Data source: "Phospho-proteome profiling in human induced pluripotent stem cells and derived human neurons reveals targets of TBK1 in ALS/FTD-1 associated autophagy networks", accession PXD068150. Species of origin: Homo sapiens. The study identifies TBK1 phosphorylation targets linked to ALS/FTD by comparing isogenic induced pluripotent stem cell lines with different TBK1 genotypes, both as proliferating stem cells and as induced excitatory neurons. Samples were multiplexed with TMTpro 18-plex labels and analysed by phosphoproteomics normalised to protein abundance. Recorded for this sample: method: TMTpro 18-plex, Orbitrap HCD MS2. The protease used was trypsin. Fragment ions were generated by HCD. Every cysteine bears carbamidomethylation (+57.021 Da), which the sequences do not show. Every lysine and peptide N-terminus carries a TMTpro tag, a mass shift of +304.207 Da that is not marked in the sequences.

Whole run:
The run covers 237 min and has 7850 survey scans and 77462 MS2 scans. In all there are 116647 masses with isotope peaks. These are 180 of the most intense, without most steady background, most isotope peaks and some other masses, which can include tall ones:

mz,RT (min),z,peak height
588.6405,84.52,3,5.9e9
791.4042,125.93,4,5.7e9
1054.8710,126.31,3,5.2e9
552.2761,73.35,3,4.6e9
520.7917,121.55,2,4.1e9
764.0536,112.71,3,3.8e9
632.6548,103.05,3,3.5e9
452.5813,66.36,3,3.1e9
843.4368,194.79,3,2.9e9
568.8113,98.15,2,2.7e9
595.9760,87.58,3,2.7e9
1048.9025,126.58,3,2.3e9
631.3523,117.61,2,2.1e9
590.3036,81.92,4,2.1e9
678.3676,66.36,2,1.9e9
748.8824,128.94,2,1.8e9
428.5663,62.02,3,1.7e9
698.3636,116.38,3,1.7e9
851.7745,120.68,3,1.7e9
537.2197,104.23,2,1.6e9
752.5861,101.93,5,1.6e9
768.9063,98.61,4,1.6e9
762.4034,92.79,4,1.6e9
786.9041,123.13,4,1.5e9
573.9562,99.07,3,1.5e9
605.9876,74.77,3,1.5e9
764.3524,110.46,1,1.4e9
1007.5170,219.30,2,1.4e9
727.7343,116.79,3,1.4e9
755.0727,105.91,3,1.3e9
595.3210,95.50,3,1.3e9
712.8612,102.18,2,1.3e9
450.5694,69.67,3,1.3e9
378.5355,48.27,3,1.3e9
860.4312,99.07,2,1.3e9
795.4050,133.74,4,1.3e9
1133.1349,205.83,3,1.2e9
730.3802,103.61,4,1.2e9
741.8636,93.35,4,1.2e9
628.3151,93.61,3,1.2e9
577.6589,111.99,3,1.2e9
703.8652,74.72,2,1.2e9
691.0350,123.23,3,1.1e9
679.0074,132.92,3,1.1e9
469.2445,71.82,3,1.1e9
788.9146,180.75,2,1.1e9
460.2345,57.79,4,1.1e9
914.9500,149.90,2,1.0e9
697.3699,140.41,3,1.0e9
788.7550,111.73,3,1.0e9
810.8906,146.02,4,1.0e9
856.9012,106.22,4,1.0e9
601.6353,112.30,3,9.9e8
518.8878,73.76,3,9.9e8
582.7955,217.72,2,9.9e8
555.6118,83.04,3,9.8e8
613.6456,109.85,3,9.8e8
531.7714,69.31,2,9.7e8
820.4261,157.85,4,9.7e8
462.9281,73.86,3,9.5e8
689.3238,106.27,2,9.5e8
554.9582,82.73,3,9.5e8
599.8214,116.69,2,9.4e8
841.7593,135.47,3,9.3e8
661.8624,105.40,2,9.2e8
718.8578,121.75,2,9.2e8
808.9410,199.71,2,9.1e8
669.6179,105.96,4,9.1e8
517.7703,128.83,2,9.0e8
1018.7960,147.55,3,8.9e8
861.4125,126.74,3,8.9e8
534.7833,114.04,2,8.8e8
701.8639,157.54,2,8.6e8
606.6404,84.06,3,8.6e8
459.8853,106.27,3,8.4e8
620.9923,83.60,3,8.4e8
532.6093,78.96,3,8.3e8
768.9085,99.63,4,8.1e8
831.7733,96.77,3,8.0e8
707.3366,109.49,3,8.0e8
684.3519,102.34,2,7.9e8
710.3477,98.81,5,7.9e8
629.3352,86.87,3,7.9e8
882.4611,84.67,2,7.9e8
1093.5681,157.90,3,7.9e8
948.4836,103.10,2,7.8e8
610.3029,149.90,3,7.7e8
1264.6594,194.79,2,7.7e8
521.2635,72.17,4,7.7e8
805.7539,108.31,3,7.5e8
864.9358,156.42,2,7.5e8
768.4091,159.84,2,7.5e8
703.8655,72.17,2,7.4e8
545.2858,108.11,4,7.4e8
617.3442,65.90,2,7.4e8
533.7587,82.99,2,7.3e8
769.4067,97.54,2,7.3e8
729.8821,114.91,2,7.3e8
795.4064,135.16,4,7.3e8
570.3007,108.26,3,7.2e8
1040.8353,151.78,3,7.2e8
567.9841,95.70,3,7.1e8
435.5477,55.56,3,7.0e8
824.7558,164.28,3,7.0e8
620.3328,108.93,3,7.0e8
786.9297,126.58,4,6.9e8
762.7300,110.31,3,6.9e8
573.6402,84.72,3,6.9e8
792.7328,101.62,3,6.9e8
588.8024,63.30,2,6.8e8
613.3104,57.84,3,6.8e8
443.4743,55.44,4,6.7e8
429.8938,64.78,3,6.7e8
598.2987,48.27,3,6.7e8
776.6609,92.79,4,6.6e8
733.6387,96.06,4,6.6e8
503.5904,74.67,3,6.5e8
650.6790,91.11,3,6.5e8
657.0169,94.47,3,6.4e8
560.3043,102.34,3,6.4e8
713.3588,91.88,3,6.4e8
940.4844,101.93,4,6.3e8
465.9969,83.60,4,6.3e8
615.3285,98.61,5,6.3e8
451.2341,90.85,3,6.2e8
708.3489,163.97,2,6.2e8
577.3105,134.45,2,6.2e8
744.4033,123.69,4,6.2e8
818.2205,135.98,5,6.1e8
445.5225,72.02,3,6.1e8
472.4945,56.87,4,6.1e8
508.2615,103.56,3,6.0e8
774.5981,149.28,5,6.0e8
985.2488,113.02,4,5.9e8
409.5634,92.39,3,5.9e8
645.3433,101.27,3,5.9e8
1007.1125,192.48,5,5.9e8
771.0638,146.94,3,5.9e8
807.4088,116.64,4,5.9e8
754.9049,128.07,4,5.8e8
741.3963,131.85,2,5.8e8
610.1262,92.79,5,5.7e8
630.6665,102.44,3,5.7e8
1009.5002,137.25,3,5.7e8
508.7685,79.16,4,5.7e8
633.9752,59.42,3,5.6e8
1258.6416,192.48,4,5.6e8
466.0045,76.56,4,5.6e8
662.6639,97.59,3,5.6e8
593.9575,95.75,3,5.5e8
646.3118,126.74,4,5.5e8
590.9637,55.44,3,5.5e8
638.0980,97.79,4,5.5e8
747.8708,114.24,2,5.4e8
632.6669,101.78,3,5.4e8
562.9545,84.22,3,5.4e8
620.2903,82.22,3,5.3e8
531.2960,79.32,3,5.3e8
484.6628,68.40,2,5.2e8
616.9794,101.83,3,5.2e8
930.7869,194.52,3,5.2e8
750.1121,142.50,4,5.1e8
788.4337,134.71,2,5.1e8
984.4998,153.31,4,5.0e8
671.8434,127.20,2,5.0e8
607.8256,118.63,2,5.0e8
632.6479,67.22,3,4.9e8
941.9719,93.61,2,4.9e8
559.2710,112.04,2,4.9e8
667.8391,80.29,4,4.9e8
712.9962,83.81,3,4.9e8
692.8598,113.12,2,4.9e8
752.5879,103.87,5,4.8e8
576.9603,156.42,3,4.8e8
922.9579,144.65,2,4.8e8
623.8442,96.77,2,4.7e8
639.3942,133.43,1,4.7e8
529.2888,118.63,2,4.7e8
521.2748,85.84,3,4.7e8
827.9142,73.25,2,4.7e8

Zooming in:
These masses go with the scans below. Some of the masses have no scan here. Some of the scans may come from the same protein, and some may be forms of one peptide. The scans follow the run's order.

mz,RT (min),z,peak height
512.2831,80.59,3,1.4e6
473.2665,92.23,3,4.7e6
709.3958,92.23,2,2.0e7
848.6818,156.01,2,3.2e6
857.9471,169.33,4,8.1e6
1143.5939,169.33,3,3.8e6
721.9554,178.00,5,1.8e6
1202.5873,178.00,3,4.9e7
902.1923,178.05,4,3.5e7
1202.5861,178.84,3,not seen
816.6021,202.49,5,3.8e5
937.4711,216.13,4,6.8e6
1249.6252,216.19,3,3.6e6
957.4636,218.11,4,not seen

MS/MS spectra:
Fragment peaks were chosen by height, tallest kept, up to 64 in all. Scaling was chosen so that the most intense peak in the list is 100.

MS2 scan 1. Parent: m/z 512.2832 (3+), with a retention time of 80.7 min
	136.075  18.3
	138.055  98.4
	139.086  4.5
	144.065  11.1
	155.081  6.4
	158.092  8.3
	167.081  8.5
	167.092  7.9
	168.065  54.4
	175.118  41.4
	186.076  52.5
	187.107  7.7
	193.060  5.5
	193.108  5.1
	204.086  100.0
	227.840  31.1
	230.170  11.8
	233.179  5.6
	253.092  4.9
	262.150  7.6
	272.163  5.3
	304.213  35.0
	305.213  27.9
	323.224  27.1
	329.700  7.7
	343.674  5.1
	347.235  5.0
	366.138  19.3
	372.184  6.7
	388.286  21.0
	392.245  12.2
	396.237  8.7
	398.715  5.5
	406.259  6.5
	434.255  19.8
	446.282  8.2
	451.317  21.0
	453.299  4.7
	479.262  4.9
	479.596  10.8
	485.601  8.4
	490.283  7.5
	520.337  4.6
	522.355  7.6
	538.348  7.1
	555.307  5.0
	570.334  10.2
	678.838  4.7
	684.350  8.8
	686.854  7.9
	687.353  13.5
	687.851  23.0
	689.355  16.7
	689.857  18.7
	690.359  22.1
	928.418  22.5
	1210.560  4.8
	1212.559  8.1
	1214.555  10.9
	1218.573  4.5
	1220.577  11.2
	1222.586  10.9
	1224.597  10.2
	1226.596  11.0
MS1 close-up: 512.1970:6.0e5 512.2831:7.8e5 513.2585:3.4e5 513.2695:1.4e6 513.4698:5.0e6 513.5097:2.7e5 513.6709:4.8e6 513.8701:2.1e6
Peak identities: {"y1": 175.118, "y2++": 304.213, "b1": 392.245, "b2": 555.307, "b3": 684.350, "b5": 928.418, "y1-NH3": 158.092, "immonium Y": 136.075, "intact tag": 305.213}
Rank 1: SYEEDKR - 0.90
Source protein: Helicase ARIP4 (RAD54L2, Q9Y4B4)

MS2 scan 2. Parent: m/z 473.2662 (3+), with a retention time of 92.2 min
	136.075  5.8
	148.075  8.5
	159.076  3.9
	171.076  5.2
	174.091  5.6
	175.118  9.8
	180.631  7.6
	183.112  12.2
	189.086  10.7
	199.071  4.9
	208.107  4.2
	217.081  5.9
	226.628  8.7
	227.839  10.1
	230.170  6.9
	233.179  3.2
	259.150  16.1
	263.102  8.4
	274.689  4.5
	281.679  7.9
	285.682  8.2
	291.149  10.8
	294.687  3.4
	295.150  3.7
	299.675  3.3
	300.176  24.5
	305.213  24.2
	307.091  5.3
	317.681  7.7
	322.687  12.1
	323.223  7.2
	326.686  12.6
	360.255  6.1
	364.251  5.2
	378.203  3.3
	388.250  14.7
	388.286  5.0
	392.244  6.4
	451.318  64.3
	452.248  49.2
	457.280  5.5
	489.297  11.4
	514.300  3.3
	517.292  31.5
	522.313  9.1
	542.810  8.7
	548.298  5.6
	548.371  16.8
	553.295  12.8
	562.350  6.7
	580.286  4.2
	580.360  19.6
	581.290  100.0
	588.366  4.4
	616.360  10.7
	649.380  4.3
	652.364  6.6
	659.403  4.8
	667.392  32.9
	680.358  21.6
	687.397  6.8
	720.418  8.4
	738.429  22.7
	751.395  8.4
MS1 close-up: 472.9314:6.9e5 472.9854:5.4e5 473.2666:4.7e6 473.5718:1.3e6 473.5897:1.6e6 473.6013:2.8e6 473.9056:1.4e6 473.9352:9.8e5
Peak identities: {"y1": 451.318, "y2": 580.360, "y3": 667.392, "y4": 738.429, "b1": 452.248, "b2": 581.290, "b3": 680.358, "b4": 751.395, "y2-H2O": 562.350, "y2-H2O++": 281.679, "y3-H2O": 649.380, "y4-H2O": 720.418, "b2-CH4SO": 517.292, "b3-CH4SO": 616.360, "b4-CH4SO": 687.397, "a2": 553.295, "a3": 652.364, "int(AS)": 159.076, "int(SE-CO)": 189.086, "int(SE-H2O)": 199.071, "int(SE)": 217.081, "intact tag": 305.213}
Rank 1: M(ox)EVASEK - 0.99
Source protein: Nuclear pore complex protein Nup50 (NUP50, Q9UKX7)

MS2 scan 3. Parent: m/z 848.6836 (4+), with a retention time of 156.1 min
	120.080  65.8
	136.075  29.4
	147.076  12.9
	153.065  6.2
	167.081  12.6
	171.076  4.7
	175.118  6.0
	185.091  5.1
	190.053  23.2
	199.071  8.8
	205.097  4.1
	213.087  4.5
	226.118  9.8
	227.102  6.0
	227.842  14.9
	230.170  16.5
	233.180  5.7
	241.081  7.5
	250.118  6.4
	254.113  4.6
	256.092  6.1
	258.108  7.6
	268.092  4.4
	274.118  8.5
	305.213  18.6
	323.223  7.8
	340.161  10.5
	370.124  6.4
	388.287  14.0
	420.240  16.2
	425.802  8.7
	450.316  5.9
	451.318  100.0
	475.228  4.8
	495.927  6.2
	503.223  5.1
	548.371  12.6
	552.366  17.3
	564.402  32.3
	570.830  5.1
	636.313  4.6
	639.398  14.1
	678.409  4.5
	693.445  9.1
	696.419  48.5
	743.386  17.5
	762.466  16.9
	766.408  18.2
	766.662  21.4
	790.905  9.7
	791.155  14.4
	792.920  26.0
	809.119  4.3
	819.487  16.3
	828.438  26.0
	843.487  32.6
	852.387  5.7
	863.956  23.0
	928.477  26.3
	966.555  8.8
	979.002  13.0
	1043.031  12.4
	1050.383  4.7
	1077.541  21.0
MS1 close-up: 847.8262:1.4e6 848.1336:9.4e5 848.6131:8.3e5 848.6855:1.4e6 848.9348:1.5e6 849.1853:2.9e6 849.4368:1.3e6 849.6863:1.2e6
Peak identities: {"y1": 451.318, "y2": 552.366, "y3": 639.398, "y4": 696.419, "y5": 843.487, "y8++": 570.830, "b1": 420.240, "b3": 636.313, "b5": 852.387, "b8++": 743.386, "b9++": 792.920, "b10++": 828.438, "b11++": 863.956, "b12++": 928.477, "b13++": 979.002, "b14++": 1043.031, "y4-H2O": 678.409, "b15-H3PO4++": 1077.541, "int(PS-H2O)": 167.081, "int(PS)": 185.091, "int(FG)": 205.097, "immonium F": 120.080, "intact tag": 305.213}
Rank 1: N(deam)SESESNKVAAETQS(ph)PSLFGSTK - 0.90
Source protein: Nuclear pore complex protein Nup50 (NUP50, Q9UKX7)

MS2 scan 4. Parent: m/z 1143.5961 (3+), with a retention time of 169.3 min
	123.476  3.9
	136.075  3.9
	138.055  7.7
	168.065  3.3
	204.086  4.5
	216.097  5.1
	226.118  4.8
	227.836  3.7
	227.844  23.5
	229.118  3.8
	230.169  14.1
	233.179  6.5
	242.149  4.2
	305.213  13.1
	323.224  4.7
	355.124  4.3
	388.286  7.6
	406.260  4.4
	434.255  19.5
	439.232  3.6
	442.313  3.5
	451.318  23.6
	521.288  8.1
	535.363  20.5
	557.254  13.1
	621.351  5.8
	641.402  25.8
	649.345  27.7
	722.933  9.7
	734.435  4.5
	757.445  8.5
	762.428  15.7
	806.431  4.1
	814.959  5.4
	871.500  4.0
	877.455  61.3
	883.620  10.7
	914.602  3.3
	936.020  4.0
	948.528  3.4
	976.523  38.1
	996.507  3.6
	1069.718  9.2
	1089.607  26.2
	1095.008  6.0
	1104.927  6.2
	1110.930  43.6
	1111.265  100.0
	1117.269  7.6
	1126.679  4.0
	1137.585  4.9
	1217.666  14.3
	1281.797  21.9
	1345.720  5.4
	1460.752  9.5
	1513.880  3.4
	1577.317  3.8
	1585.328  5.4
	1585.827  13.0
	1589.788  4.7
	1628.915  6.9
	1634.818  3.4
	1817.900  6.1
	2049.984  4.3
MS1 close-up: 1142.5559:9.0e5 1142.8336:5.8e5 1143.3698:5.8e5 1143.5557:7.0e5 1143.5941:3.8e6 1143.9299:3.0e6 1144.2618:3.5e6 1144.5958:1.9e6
Peak identities: {"y1": 451.318, "y2": 883.620, "y2++": 442.313, "y4": 1069.718, "y4++": 535.363, "y6": 1281.797, "y6++": 641.402, "y7++": 722.933, "y8++": 806.431, "b1": 434.255, "b2": 521.288, "b3": 649.345, "b4": 762.428, "b5": 877.455, "b6": 976.523, "b7": 1089.607, "b8": 1217.666, "b9": 1345.720, "b10": 1460.752, "b11": 1589.788, "b13": 1817.900, "y8-H3PO4": 1513.880, "y8-H3PO4++": 757.445, "y9-H3PO4": 1628.915, "y9-H3PO4++": 814.959, "y10-H3PO4++": 871.500, "y11-H3PO4++": 936.020, "b15-H3PO4": 2049.984, "a1": 406.260, "a3": 621.351, "a4": 734.435, "a6": 948.528, "prec-H3PO4+++": 1110.930, "prec-H2O+++": 1137.585, "int(SQ)": 216.097, "int(ID)": 229.118, "int(QI)": 242.149, "immonium Y": 136.075, "intact tag": 305.213, "prec-H3PO4+++ isotope": 1111.265}
Rank 1: ESQIDVLQQDELDS(ph)YPDSVKK - 0.99
Source protein: Nectin-3 (NECTIN3, Q9NQS3)

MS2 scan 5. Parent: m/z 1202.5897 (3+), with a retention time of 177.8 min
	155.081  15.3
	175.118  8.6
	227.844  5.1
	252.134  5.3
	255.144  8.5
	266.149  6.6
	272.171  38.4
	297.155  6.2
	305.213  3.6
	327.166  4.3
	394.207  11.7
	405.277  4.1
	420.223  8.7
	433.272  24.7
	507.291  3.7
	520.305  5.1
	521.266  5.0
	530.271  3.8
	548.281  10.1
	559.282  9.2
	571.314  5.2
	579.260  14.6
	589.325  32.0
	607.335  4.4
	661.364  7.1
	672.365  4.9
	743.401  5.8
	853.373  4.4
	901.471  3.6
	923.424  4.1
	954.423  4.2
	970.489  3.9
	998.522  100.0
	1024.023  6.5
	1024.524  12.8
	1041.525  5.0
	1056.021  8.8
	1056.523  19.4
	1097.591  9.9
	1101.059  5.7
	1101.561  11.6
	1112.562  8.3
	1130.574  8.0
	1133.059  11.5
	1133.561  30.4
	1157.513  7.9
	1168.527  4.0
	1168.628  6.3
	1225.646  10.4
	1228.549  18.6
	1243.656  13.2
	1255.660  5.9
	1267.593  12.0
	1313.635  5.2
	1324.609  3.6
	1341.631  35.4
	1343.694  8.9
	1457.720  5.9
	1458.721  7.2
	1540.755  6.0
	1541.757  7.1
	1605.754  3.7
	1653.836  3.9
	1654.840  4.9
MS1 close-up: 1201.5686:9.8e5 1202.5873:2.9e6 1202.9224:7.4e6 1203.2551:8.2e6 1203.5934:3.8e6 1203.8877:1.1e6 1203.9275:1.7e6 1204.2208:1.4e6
Peak identities: {"y1": 175.118, "y2": 272.171, "y5": 559.282, "y6": 672.365, "y7": 743.401, "y9": 901.471, "y10": 998.522, "y11": 1097.591, "y12": 1168.628, "y13": 1255.660, "y15": 1457.720, "y21++": 1056.021, "y23++": 1133.059, "b1": 433.272, "b2": 520.305, "b8": 1157.513, "b9": 1228.549, "b10": 1341.631, "y2-NH3": 255.144, "y16-CH4SO": 1540.755, "y17-CH4SO": 1653.836, "y21-CH4SO++": 1024.023, "y23-CH4SO++": 1101.059, "b3-H3PO4": 589.325, "b5-H2O": 853.373, "b6-H2O": 954.423, "b9-H3PO4": 1130.574, "b10-H3PO4": 1243.656, "b10-NH3": 1324.609, "a1": 405.277, "a10": 1313.635, "int(PG)": 155.081, "int(PGP)": 252.134, "int(PPA)": 266.149, "int(PAQ)": 297.155, "int(PGTA)": 327.166, "int(PPAQ)": 394.207, "int(PGPPA)": 420.223, "int(PPAQL)": 507.291, "int(PGPPAQ)": 548.281, "intact tag": 305.213, "y21-CH4SO++ isotope": 1024.524, "y21++ isotope": 1056.523, "y23-CH4SO++ isotope": 1101.561, "y23++ isotope": 1133.561, "y15 isotope": 1458.721, "y16-CH4SO isotope": 1541.757, "y17-CH4SO isotope": 1654.840}
Rank 1: QSS(ph)PSTNAALPGPPAQLM(ox)DSSAVPGTALGTEPR - 0.60; QSSPS(ph)TNAALPGPPAQLM(ox)DSSAVPGTALGTEPR - 0.25; QSSPST(ph)NAALPGPPAQLM(ox)DSSAVPGTALGTEPR - 0.10
Source protein: Helicase ARIP4 (RAD54L2, Q9Y4B4)

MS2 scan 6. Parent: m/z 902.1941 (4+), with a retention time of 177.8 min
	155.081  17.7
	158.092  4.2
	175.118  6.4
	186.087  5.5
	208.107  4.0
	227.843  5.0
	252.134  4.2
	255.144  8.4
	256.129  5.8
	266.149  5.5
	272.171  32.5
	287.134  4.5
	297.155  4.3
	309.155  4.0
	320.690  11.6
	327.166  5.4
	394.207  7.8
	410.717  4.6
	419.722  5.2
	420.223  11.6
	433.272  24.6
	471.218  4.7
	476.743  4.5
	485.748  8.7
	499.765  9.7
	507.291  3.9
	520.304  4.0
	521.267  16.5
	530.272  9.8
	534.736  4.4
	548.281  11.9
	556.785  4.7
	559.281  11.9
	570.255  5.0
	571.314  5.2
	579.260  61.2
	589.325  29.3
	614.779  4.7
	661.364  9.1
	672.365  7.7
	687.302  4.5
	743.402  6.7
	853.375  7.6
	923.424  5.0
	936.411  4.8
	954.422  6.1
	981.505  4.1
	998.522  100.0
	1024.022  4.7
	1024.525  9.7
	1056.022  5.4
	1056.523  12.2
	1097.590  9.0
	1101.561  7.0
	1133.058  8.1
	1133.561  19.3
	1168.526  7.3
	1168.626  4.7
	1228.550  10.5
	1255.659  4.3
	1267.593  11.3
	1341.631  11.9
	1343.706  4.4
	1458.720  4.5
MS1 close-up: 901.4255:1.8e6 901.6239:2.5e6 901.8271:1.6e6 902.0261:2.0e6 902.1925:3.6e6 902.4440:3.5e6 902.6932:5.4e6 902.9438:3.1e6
Peak identities: {"y1": 175.118, "y2": 272.171, "y5": 559.281, "y6": 672.365, "y7": 743.402, "y10": 998.522, "y10++": 499.765, "y11": 1097.590, "y12": 1168.626, "y13": 1255.659, "y21++": 1056.022, "y23++": 1133.058, "b1": 433.272, "b2": 520.304, "b3": 687.302, "b9": 1228.550, "b10": 1341.631, "y1-NH3": 158.092, "y2-NH3": 255.144, "y10-NH3": 981.505, "y21-CH4SO++": 1024.022, "b3-H3PO4": 589.325, "b5-H2O": 853.375, "b6-H2O": 954.422, "int(PG)": 155.081, "int(NA)": 186.087, "int(PGP)": 252.134, "int(PGT)": 256.129, "int(PPA)": 266.149, "int(TNA)": 287.134, "int(PAQ)": 297.155, "int(PGTA)": 327.166, "int(PPAQ)": 394.207, "int(PGPPA)": 420.223, "int(PSTNA)": 471.218, "int(PPAQL)": 507.291, "int(PGPPAQ)": 548.281, "y21-CH4SO++ isotope": 1024.525, "y21++ isotope": 1056.523, "y23++ isotope": 1133.561}
Rank 1: QSS(ph)PSTNAALPGPPAQLM(ox)DSSAVPGTALGTEPR - 0.80; QS(ph)SPSTNAALPGPPAQLM(ox)DSSAVPGTALGTEPR - 0.10
Source protein: Helicase ARIP4 (RAD54L2, Q9Y4B4)

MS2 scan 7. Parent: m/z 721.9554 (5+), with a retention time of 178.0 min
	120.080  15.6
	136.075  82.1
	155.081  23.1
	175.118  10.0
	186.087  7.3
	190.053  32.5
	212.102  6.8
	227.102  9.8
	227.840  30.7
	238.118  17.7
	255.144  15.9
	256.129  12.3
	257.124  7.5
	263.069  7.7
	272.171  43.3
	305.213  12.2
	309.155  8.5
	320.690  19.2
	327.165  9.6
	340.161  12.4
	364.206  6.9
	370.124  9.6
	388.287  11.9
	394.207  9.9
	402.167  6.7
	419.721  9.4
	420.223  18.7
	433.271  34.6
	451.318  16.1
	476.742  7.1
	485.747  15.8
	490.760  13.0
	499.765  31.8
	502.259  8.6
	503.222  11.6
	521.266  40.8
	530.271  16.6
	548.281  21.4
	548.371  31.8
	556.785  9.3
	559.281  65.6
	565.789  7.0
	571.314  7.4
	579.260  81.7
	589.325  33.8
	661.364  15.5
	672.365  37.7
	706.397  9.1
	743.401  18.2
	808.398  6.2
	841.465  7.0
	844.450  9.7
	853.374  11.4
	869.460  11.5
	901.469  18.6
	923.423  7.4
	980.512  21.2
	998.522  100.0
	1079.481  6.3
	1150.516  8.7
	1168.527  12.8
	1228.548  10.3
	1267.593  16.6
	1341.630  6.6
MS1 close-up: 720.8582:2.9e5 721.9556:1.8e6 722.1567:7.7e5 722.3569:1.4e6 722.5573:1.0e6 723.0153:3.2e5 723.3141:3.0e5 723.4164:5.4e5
Peak identities: {"y1": 175.118, "y2": 272.171, "y4": 502.259, "y5": 559.281, "y6": 672.365, "y7": 743.401, "y8": 844.450, "y9": 901.469, "y10": 998.522, "y10++": 499.765, "b1": 433.271, "b9": 1228.548, "b10": 1341.630, "y2-NH3": 255.144, "y10-H2O": 980.512, "y10-H2O++": 490.760, "b3-H3PO4": 589.325, "b5-H2O": 853.374, "int(PGT-H2O)": 238.118, "int(PGT)": 256.129, "int(NAA)": 257.124, "int(PGTA)": 327.165, "int(PPAQ)": 394.207, "int(PGPPA)": 420.223, "int(PGPPAQ)": 548.281, "intact tag": 305.213}
Rank 1: QSS(ph)PSTNAALPGPPAQLM(ox)DSSAVPGTALGTEPR - 0.65; QS(ph)SPSTNAALPGPPAQLM(ox)DSSAVPGTALGTEPR - 0.25; another sequence or form - 0.10
Source protein: Helicase ARIP4 (RAD54L2, Q9Y4B4)

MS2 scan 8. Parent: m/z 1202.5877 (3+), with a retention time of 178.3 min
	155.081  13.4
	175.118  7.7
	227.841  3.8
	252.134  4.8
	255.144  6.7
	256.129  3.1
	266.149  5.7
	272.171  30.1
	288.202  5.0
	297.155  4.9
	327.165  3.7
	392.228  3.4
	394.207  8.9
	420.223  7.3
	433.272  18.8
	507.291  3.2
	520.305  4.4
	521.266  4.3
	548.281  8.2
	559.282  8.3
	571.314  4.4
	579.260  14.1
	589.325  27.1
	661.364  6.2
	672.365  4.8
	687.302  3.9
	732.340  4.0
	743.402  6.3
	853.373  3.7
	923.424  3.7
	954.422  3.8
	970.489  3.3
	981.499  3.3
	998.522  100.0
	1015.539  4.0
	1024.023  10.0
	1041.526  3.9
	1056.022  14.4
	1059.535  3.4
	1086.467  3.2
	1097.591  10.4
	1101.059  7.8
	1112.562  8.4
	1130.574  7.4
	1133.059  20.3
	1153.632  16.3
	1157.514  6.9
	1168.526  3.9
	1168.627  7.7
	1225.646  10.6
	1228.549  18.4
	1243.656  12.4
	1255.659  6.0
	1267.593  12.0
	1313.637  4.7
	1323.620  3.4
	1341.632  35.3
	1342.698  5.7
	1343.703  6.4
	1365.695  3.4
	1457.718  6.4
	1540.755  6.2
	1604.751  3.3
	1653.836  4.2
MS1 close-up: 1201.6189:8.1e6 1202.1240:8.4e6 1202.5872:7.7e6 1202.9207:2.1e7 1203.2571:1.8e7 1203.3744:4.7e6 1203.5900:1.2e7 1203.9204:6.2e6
Peak identities: {"y1": 175.118, "y2": 272.171, "y5": 559.282, "y6": 672.365, "y7": 743.402, "y10": 998.522, "y11": 1097.591, "y12": 1168.627, "y13": 1255.659, "y14": 1342.698, "y15": 1457.718, "y16": 1604.751, "y21++": 1056.022, "y23++": 1133.059, "b1": 433.272, "b2": 520.305, "b3": 687.302, "b7": 1086.467, "b8": 1157.514, "b9": 1228.549, "b10": 1341.632, "y2-NH3": 255.144, "y10-NH3": 981.499, "y16-CH4SO": 1540.755, "y17-CH4SO": 1653.836, "y21-CH4SO++": 1024.023, "y23-CH4SO++": 1101.059, "b3-H3PO4": 589.325, "b5-H2O": 853.373, "b6-H2O": 954.422, "b8-H3PO4": 1059.535, "b9-H3PO4": 1130.574, "b10-H3PO4": 1243.656, "b10-H2O": 1323.620, "a10": 1313.637, "int(PG)": 155.081, "int(PGP)": 252.134, "int(PGT)": 256.129, "int(PPA)": 266.149, "int(PAQ)": 297.155, "int(PGTA)": 327.165, "int(PPAQ)": 394.207, "int(PGPPA)": 420.223, "int(PPAQL)": 507.291, "int(PGPPAQ)": 548.281, "y14 isotope": 1343.703}
Rank 1: QSS(ph)PSTNAALPGPPAQLM(ox)DSSAVPGTALGTEPR - 0.98
Source protein: Helicase ARIP4 (RAD54L2, Q9Y4B4)

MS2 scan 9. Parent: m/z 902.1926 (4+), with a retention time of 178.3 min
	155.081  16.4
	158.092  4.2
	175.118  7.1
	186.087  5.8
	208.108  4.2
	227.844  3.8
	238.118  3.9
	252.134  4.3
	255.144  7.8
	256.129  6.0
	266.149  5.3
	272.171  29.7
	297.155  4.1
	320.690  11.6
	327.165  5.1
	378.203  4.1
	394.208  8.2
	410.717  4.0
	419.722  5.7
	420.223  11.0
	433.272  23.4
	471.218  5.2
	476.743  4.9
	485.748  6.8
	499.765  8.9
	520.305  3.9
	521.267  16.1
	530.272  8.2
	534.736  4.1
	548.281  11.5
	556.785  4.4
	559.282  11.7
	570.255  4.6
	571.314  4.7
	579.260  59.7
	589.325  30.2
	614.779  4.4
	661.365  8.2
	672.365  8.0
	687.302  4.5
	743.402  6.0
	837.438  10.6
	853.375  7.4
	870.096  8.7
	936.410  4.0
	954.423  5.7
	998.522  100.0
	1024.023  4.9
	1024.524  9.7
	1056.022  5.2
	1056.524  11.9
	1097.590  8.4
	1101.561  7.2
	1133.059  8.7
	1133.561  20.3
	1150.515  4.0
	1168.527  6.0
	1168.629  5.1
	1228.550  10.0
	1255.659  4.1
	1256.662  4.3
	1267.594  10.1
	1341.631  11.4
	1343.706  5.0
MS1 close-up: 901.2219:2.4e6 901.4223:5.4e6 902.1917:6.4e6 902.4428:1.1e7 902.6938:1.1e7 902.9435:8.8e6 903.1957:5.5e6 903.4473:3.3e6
The same neutral mass as scan 8, in a different charge state and at about the same time. Shared peaks include scan 8's y6, y7, y10, y11, y12, y13, y21++ and y23++.
Peak identities: {"y1": 175.118, "y2": 272.171, "y5": 559.282, "y6": 672.365, "y7": 743.402, "y10": 998.522, "y10++": 499.765, "y11": 1097.590, "y12": 1168.629, "y13": 1255.659, "y21++": 1056.022, "y23++": 1133.059, "b1": 433.272, "b2": 520.305, "b3": 687.302, "b9": 1228.550, "b10": 1341.631, "y1-NH3": 158.092, "y2-NH3": 255.144, "y21-CH4SO++": 1024.023, "b3-H3PO4": 589.325, "b5-H2O": 853.375, "b6-H2O": 954.423, "int(PG)": 155.081, "int(NA)": 186.087, "int(PGT-H2O)": 238.118, "int(PGP)": 252.134, "int(PGT)": 256.129, "int(PPA)": 266.149, "int(PAQ)": 297.155, "int(PGTA)": 327.165, "int(PPAQ)": 394.208, "int(PGPPA)": 420.223, "int(PSTNA)": 471.218, "int(PGPPAQ)": 548.281, "y21-CH4SO++ isotope": 1024.524, "y21++ isotope": 1056.524, "y23++ isotope": 1133.561, "y13 isotope": 1256.662}
Rank 1: QSS(ph)PSTNAALPGPPAQLM(ox)DSSAVPGTALGTEPR - 0.90
Source protein: Helicase ARIP4 (RAD54L2, Q9Y4B4)

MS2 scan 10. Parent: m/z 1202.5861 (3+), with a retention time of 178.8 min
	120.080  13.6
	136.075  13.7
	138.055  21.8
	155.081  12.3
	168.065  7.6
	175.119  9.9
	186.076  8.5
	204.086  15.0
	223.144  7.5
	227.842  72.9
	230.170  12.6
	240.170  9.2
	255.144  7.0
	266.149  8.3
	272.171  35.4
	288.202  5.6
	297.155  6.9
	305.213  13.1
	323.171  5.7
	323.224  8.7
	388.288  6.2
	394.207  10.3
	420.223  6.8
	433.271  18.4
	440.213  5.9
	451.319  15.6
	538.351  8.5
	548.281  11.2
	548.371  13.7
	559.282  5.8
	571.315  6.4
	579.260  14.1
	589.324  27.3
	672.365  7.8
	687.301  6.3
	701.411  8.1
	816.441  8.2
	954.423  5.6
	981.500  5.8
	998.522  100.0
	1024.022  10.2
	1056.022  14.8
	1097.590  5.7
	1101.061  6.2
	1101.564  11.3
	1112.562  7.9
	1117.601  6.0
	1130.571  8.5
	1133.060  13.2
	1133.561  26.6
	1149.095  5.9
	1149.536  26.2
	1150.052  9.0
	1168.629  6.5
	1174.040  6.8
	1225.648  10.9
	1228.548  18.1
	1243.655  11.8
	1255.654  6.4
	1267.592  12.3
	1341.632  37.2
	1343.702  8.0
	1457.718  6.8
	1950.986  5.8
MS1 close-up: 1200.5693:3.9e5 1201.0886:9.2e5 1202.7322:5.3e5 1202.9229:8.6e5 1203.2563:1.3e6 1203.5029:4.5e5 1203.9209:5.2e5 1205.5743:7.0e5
Same precursor as scan 8. The peaks in common include that scan's y6, y10, y11, y12, y13, y15, y21++ and y23++.
Peak identities: {"y1": 175.119, "y2": 272.171, "y5": 559.282, "y6": 672.365, "y10": 998.522, "y11": 1097.590, "y12": 1168.629, "y13": 1255.654, "y15": 1457.718, "y21++": 1056.022, "y23++": 1133.060, "b1": 433.271, "b3": 687.301, "b9": 1228.548, "b10": 1341.632, "y2-NH3": 255.144, "y10-NH3": 981.500, "y21-CH4SO++": 1024.022, "y23-CH4SO++": 1101.061, "b3-H3PO4": 589.324, "b6-H2O": 954.423, "b9-H3PO4": 1130.571, "b10-H3PO4": 1243.655, "int(PG)": 155.081, "int(PPA)": 266.149, "int(PAQ)": 297.155, "int(GPPA)": 323.171, "int(PPAQ)": 394.207, "int(PGPPA)": 420.223, "int(PGPPAQ)": 548.281, "intact tag": 305.213, "y23-CH4SO++ isotope": 1101.564, "y23++ isotope": 1133.561}
Rank 1: QSS(ph)PSTNAALPGPPAQLM(ox)DSSAVPGTALGTEPR - 0.70; QS(ph)SPSTNAALPGPPAQLM(ox)DSSAVPGTALGTEPR - 0.15
Source protein: Helicase ARIP4 (RAD54L2, Q9Y4B4)

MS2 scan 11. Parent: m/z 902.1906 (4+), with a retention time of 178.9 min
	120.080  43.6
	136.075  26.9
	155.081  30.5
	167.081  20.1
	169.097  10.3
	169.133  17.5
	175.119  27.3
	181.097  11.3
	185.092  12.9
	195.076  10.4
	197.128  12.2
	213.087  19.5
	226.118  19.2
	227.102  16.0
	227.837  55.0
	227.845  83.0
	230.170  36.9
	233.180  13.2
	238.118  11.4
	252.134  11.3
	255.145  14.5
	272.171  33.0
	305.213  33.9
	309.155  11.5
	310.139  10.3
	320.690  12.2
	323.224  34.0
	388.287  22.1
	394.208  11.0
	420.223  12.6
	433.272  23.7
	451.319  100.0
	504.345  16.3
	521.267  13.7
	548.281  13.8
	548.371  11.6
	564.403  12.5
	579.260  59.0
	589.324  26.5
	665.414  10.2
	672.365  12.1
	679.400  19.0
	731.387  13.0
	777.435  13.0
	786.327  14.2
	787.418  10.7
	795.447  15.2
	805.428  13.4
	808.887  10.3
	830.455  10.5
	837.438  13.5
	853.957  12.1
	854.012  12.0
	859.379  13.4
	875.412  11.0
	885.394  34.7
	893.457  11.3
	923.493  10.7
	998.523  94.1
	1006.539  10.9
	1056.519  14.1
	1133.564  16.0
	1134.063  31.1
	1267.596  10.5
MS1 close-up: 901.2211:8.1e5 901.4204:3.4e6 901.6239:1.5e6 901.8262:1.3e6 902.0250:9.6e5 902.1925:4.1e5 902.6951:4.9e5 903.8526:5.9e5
Peak identities: {"y1": 175.119, "y2": 272.171, "y6": 672.365, "y10": 998.523, "b1": 433.272, "y2-NH3": 255.145, "b3-H3PO4": 589.324, "intact tag": 305.213}
Rank 1: QSS(ph)PSTNAALPGPPAQLM(ox)DSSAVPGTALGTEPR - 0.40; QS(ph)SPSTNAALPGPPAQLM(ox)DSSAVPGTALGTEPR - 0.15; another sequence or form - 0.45
Source protein: Helicase ARIP4 (RAD54L2, Q9Y4B4), if the peptide is right

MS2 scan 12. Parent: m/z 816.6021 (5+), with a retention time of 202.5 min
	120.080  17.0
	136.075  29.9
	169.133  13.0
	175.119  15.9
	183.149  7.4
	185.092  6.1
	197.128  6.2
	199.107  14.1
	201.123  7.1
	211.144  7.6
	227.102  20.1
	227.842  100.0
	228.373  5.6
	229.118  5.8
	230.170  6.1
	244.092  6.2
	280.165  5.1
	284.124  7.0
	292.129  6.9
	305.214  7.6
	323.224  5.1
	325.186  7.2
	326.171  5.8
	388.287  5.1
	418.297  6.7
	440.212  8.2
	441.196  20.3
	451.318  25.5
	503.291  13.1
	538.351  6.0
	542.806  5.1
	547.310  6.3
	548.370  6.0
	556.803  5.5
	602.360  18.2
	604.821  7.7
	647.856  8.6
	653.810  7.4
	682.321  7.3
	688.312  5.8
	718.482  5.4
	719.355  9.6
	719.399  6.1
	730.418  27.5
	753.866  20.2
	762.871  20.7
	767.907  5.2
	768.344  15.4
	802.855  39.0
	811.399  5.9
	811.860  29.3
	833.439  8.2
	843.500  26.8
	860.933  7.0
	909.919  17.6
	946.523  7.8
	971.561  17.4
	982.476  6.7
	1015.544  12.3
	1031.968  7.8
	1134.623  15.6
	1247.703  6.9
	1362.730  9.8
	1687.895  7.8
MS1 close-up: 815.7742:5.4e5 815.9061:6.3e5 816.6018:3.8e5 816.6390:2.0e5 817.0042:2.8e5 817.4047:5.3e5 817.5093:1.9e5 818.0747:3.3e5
Peak identities: {"y1": 175.119, "y4": 503.291, "y5": 602.360, "y6": 730.418, "y7": 843.500, "y8": 971.561, "y9": 1134.623, "y10": 1247.703, "y11": 1362.730, "y14": 1687.895, "b6++": 653.810, "b7++": 682.321, "b9++": 768.344, "b10++": 811.860, "b12++": 909.919, "b5-H3PO4++": 547.310, "b6-H3PO4++": 604.821, "b9-H3PO4++": 719.355, "b10-H3PO4++": 762.871, "b10-H2O++": 802.855, "b11-H3PO4++": 811.399, "b12-H3PO4++": 860.933, "b14-H3PO4++": 982.476, "int(PV-CO)": 169.133, "int(SP)": 185.092, "int(PV)": 197.128, "int(TP)": 199.107, "int(DI-CO)": 201.123, "int(PE)": 227.102, "int(DI)": 229.118, "int(QD)": 244.092, "int(YQ)": 292.129, "int(PVQ)": 325.186, "int(PEV)": 326.171, "int(PVQD)": 440.212, "int(PEVD)": 441.196, "immonium Y": 136.075, "intact tag": 305.214}
Rank 1: KGS(ph)DDDGGDSPVQDIDTPEVDLYQLQVNTLR at M+1 - 0.99
Source protein: Histone deacetylase complex subunit SAP30 (SAP30, O75446)

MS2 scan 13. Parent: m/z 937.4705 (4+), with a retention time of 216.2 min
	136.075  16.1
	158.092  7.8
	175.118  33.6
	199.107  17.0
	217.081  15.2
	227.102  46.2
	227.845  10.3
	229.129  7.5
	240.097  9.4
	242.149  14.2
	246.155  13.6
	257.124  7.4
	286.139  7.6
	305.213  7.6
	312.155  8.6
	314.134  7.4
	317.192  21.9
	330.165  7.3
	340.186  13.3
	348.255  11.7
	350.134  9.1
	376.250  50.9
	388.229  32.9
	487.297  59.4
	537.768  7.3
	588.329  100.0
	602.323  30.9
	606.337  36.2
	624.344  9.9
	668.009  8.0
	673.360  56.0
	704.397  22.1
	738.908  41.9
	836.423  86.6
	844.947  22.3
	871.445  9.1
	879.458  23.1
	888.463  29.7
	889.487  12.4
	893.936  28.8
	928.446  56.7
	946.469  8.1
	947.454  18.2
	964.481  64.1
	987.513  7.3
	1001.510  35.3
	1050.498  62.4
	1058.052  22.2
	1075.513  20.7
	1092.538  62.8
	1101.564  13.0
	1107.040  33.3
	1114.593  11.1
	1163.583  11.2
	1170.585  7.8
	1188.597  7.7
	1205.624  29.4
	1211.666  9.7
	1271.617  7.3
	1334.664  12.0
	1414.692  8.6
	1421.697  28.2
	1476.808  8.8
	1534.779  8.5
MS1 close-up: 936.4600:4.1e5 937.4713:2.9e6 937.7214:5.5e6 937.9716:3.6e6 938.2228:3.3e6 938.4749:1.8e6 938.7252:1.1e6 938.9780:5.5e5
Peak identities: {"y1": 175.118, "y2": 246.155, "y3": 317.192, "y4": 388.229, "y5": 487.297, "y6": 602.323, "y7": 673.360, "y8": 836.423, "y9": 964.481, "y10": 1092.538, "y11": 1205.624, "y12": 1334.664, "y13": 1421.697, "y14": 1534.779, "b1": 376.250, "b3": 588.329, "b6": 871.445, "b9": 1211.666, "b9++": 606.337, "b11++": 704.397, "b14++": 893.936, "b17++": 1050.498, "b18++": 1107.040, "b19++": 1163.583, "b21++": 1271.617, "y1-NH3": 158.092, "y2-NH3": 229.129, "y9-H2O": 946.469, "y9-NH3": 947.454, "y10-NH3": 1075.513, "y10-H2O++": 537.768, "y11-NH3": 1188.597, "b12-H3PO4": 1476.808, "b12-H3PO4++": 738.908, "b14-H3PO4++": 844.947, "b15-H3PO4++": 888.463, "b15-H2O++": 928.446, "b17-H3PO4++": 1001.510, "b18-H3PO4++": 1058.052, "b19-H3PO4++": 1114.593, "a1": 348.255, "int(PE-CO)": 199.107, "int(SE)": 217.081, "int(PE)": 227.102, "int(LQ)": 242.149, "int(QQ)": 257.124, "int(ADV)": 286.139, "int(ISE-H2O)": 312.155, "int(SPE)": 314.134, "int(ISE)": 330.165, "int(PEI)": 340.186, "int(YAD)": 350.134, "int(PEGLAR)": 624.344, "immonium Y": 136.075, "intact tag": 305.213}
Rank 1: APDPEGLARPVS(ph)PDSPEIISELQQYADVAAAR - 0.99
Source protein: Helicase ARIP4 (RAD54L2, Q9Y4B4)

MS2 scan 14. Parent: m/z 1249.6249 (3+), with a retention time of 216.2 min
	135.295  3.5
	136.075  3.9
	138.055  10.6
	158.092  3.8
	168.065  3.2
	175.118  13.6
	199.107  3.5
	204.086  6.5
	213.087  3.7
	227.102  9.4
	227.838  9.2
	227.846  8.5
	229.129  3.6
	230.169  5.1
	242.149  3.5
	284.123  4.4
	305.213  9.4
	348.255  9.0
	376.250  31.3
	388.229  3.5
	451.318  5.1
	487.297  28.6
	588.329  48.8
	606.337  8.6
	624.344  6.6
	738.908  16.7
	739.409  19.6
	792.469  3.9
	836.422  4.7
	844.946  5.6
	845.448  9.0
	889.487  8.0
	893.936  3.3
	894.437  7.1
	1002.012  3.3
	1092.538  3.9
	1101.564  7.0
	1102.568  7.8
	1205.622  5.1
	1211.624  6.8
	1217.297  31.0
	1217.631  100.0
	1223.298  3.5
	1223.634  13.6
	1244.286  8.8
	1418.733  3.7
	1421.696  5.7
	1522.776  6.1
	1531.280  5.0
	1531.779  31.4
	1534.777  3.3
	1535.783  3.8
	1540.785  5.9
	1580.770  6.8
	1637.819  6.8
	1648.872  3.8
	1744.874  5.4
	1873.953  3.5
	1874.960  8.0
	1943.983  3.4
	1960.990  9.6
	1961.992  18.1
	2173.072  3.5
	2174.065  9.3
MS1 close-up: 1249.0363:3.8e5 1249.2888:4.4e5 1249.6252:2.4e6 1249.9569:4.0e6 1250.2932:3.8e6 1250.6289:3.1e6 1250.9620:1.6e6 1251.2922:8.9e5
The same neutral mass as scan 13, in a different charge state and at about the same time. Recurring here: that scan's y1, y4, y5, y8, y10, y11, y13 and y14.
Peak identities: {"y1": 175.118, "y4": 388.229, "y5": 487.297, "y8": 836.422, "y10": 1092.538, "y11": 1205.622, "y13": 1421.696, "y14": 1534.777, "y17": 1873.953, "y18": 1960.990, "y20": 2173.072, "b1": 376.250, "b3": 588.329, "b9++": 606.337, "b14++": 893.936, "y1-NH3": 158.092, "y2-NH3": 229.129, "y29-H3PO4++": 1531.280, "b12-H3PO4++": 738.908, "b14-H3PO4++": 844.946, "a1": 348.255, "int(GLA)": 242.149, "int(PEG)": 284.123, "int(PEGLAR)": 624.344, "immonium Y": 136.075, "intact tag": 305.213, "b12-H3PO4++ isotope": 739.409, "b14-H3PO4++ isotope": 845.448, "y14 isotope": 1535.783, "y18 isotope": 1961.992}
Rank 1: APDPEGLARPVS(ph)PDSPEIISELQQYADVAAAR - 0.90
Source protein: Helicase ARIP4 (RAD54L2, Q9Y4B4)

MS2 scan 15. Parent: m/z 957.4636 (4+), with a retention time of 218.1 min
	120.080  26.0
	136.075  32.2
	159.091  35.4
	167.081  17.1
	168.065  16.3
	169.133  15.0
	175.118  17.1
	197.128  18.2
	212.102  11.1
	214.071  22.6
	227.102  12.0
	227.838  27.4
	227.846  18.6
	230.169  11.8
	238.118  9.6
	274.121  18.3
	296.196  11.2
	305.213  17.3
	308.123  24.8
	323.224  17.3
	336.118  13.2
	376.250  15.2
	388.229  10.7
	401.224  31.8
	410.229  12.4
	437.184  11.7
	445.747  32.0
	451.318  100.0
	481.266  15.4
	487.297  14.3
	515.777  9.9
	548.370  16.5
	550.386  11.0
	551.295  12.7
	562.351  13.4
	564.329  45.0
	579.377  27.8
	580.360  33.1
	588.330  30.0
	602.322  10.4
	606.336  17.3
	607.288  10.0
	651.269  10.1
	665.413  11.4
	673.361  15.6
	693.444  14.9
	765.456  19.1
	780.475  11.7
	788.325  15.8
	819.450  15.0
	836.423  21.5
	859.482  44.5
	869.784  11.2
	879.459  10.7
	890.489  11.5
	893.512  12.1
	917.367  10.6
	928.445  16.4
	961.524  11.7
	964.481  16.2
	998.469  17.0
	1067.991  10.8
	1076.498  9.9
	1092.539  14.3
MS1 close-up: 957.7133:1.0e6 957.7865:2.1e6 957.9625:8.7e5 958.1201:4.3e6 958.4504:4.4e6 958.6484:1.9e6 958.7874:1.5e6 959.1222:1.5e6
Against scan 13, the neutral mass is about 79.97 Da heavier. Shared peaks include that scan's y1, y4, y5, y6, y7, y8, y9 and y10.
Peak identities: {"y1": 175.118, "y4": 388.229, "y5": 487.297, "y6": 602.322, "y7": 673.361, "y8": 836.423, "y9": 964.481, "y10": 1092.539, "b1": 376.250, "b3": 588.330, "b9++": 606.336, "b15-H3PO4++": 928.445, "immonium Y": 136.075, "intact tag": 305.213}
Rank 1: APDPEGLARPVS(ph)PDS(ph)PEIISELQQYADVAAAR - 0.85; another sequence or form - 0.15
Source protein: Helicase ARIP4 (RAD54L2, Q9Y4B4)

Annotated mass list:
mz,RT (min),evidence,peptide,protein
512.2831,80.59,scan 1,SYEEDKR,RAD54L2
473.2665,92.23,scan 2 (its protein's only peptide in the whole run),M(ox)EVASEK,NUP50 (rests on one peptide)
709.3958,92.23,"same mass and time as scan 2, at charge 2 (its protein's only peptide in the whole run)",M(ox)EVASEK,NUP50 (rests on one peptide)
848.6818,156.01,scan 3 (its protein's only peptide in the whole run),N(deam)SESESNKVAAETQS(ph)PSLFGSTK,NUP50 (rests on one peptide)
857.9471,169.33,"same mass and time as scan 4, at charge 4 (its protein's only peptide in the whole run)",ESQIDVLQQDELDS(ph)YPDSVKK,NECTIN3 (rests on one peptide)
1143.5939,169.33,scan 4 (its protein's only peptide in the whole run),ESQIDVLQQDELDS(ph)YPDSVKK,NECTIN3 (rests on one peptide)
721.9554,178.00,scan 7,QSS(ph)PSTNAALPGPPAQLM(ox)DSSAVPGTALGTEPR (site uncertain),RAD54L2
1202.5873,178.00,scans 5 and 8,QSS(ph)PSTNAALPGPPAQLM(ox)DSSAVPGTALGTEPR,RAD54L2
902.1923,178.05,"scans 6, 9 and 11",QSS(ph)PSTNAALPGPPAQLM(ox)DSSAVPGTALGTEPR,RAD54L2
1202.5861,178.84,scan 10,QSS(ph)PSTNAALPGPPAQLM(ox)DSSAVPGTALGTEPR (site uncertain),RAD54L2
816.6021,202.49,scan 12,KGS(ph)DDDGGDSPVQDIDTPEVDLYQLQVNTLR at M+1,SAP30
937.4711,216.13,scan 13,APDPEGLARPVS(ph)PDSPEIISELQQYADVAAAR,RAD54L2
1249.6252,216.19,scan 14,APDPEGLARPVS(ph)PDSPEIISELQQYADVAAAR,RAD54L2
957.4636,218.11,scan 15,APDPEGLARPVS(ph)PDS(ph)PEIISELQQYADVAAAR,RAD54L2

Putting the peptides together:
- Scans 1, 5, 6, 7, 8, 9, 10, 13, 14 and 15: 3 peptides of Helicase ARIP4 (RAD54L2, Q9Y4B4). These scans cover residues 971-977, 1158-1189 and 1193-1225 of its 1467 residues. Scan 11 may belong here too.
- Scans 2 and 3: 2 peptides of Nuclear pore complex protein Nup50 (NUP50, Q9UKX7). These scans cover residues 207-229 and 251-257 of its 468 residues.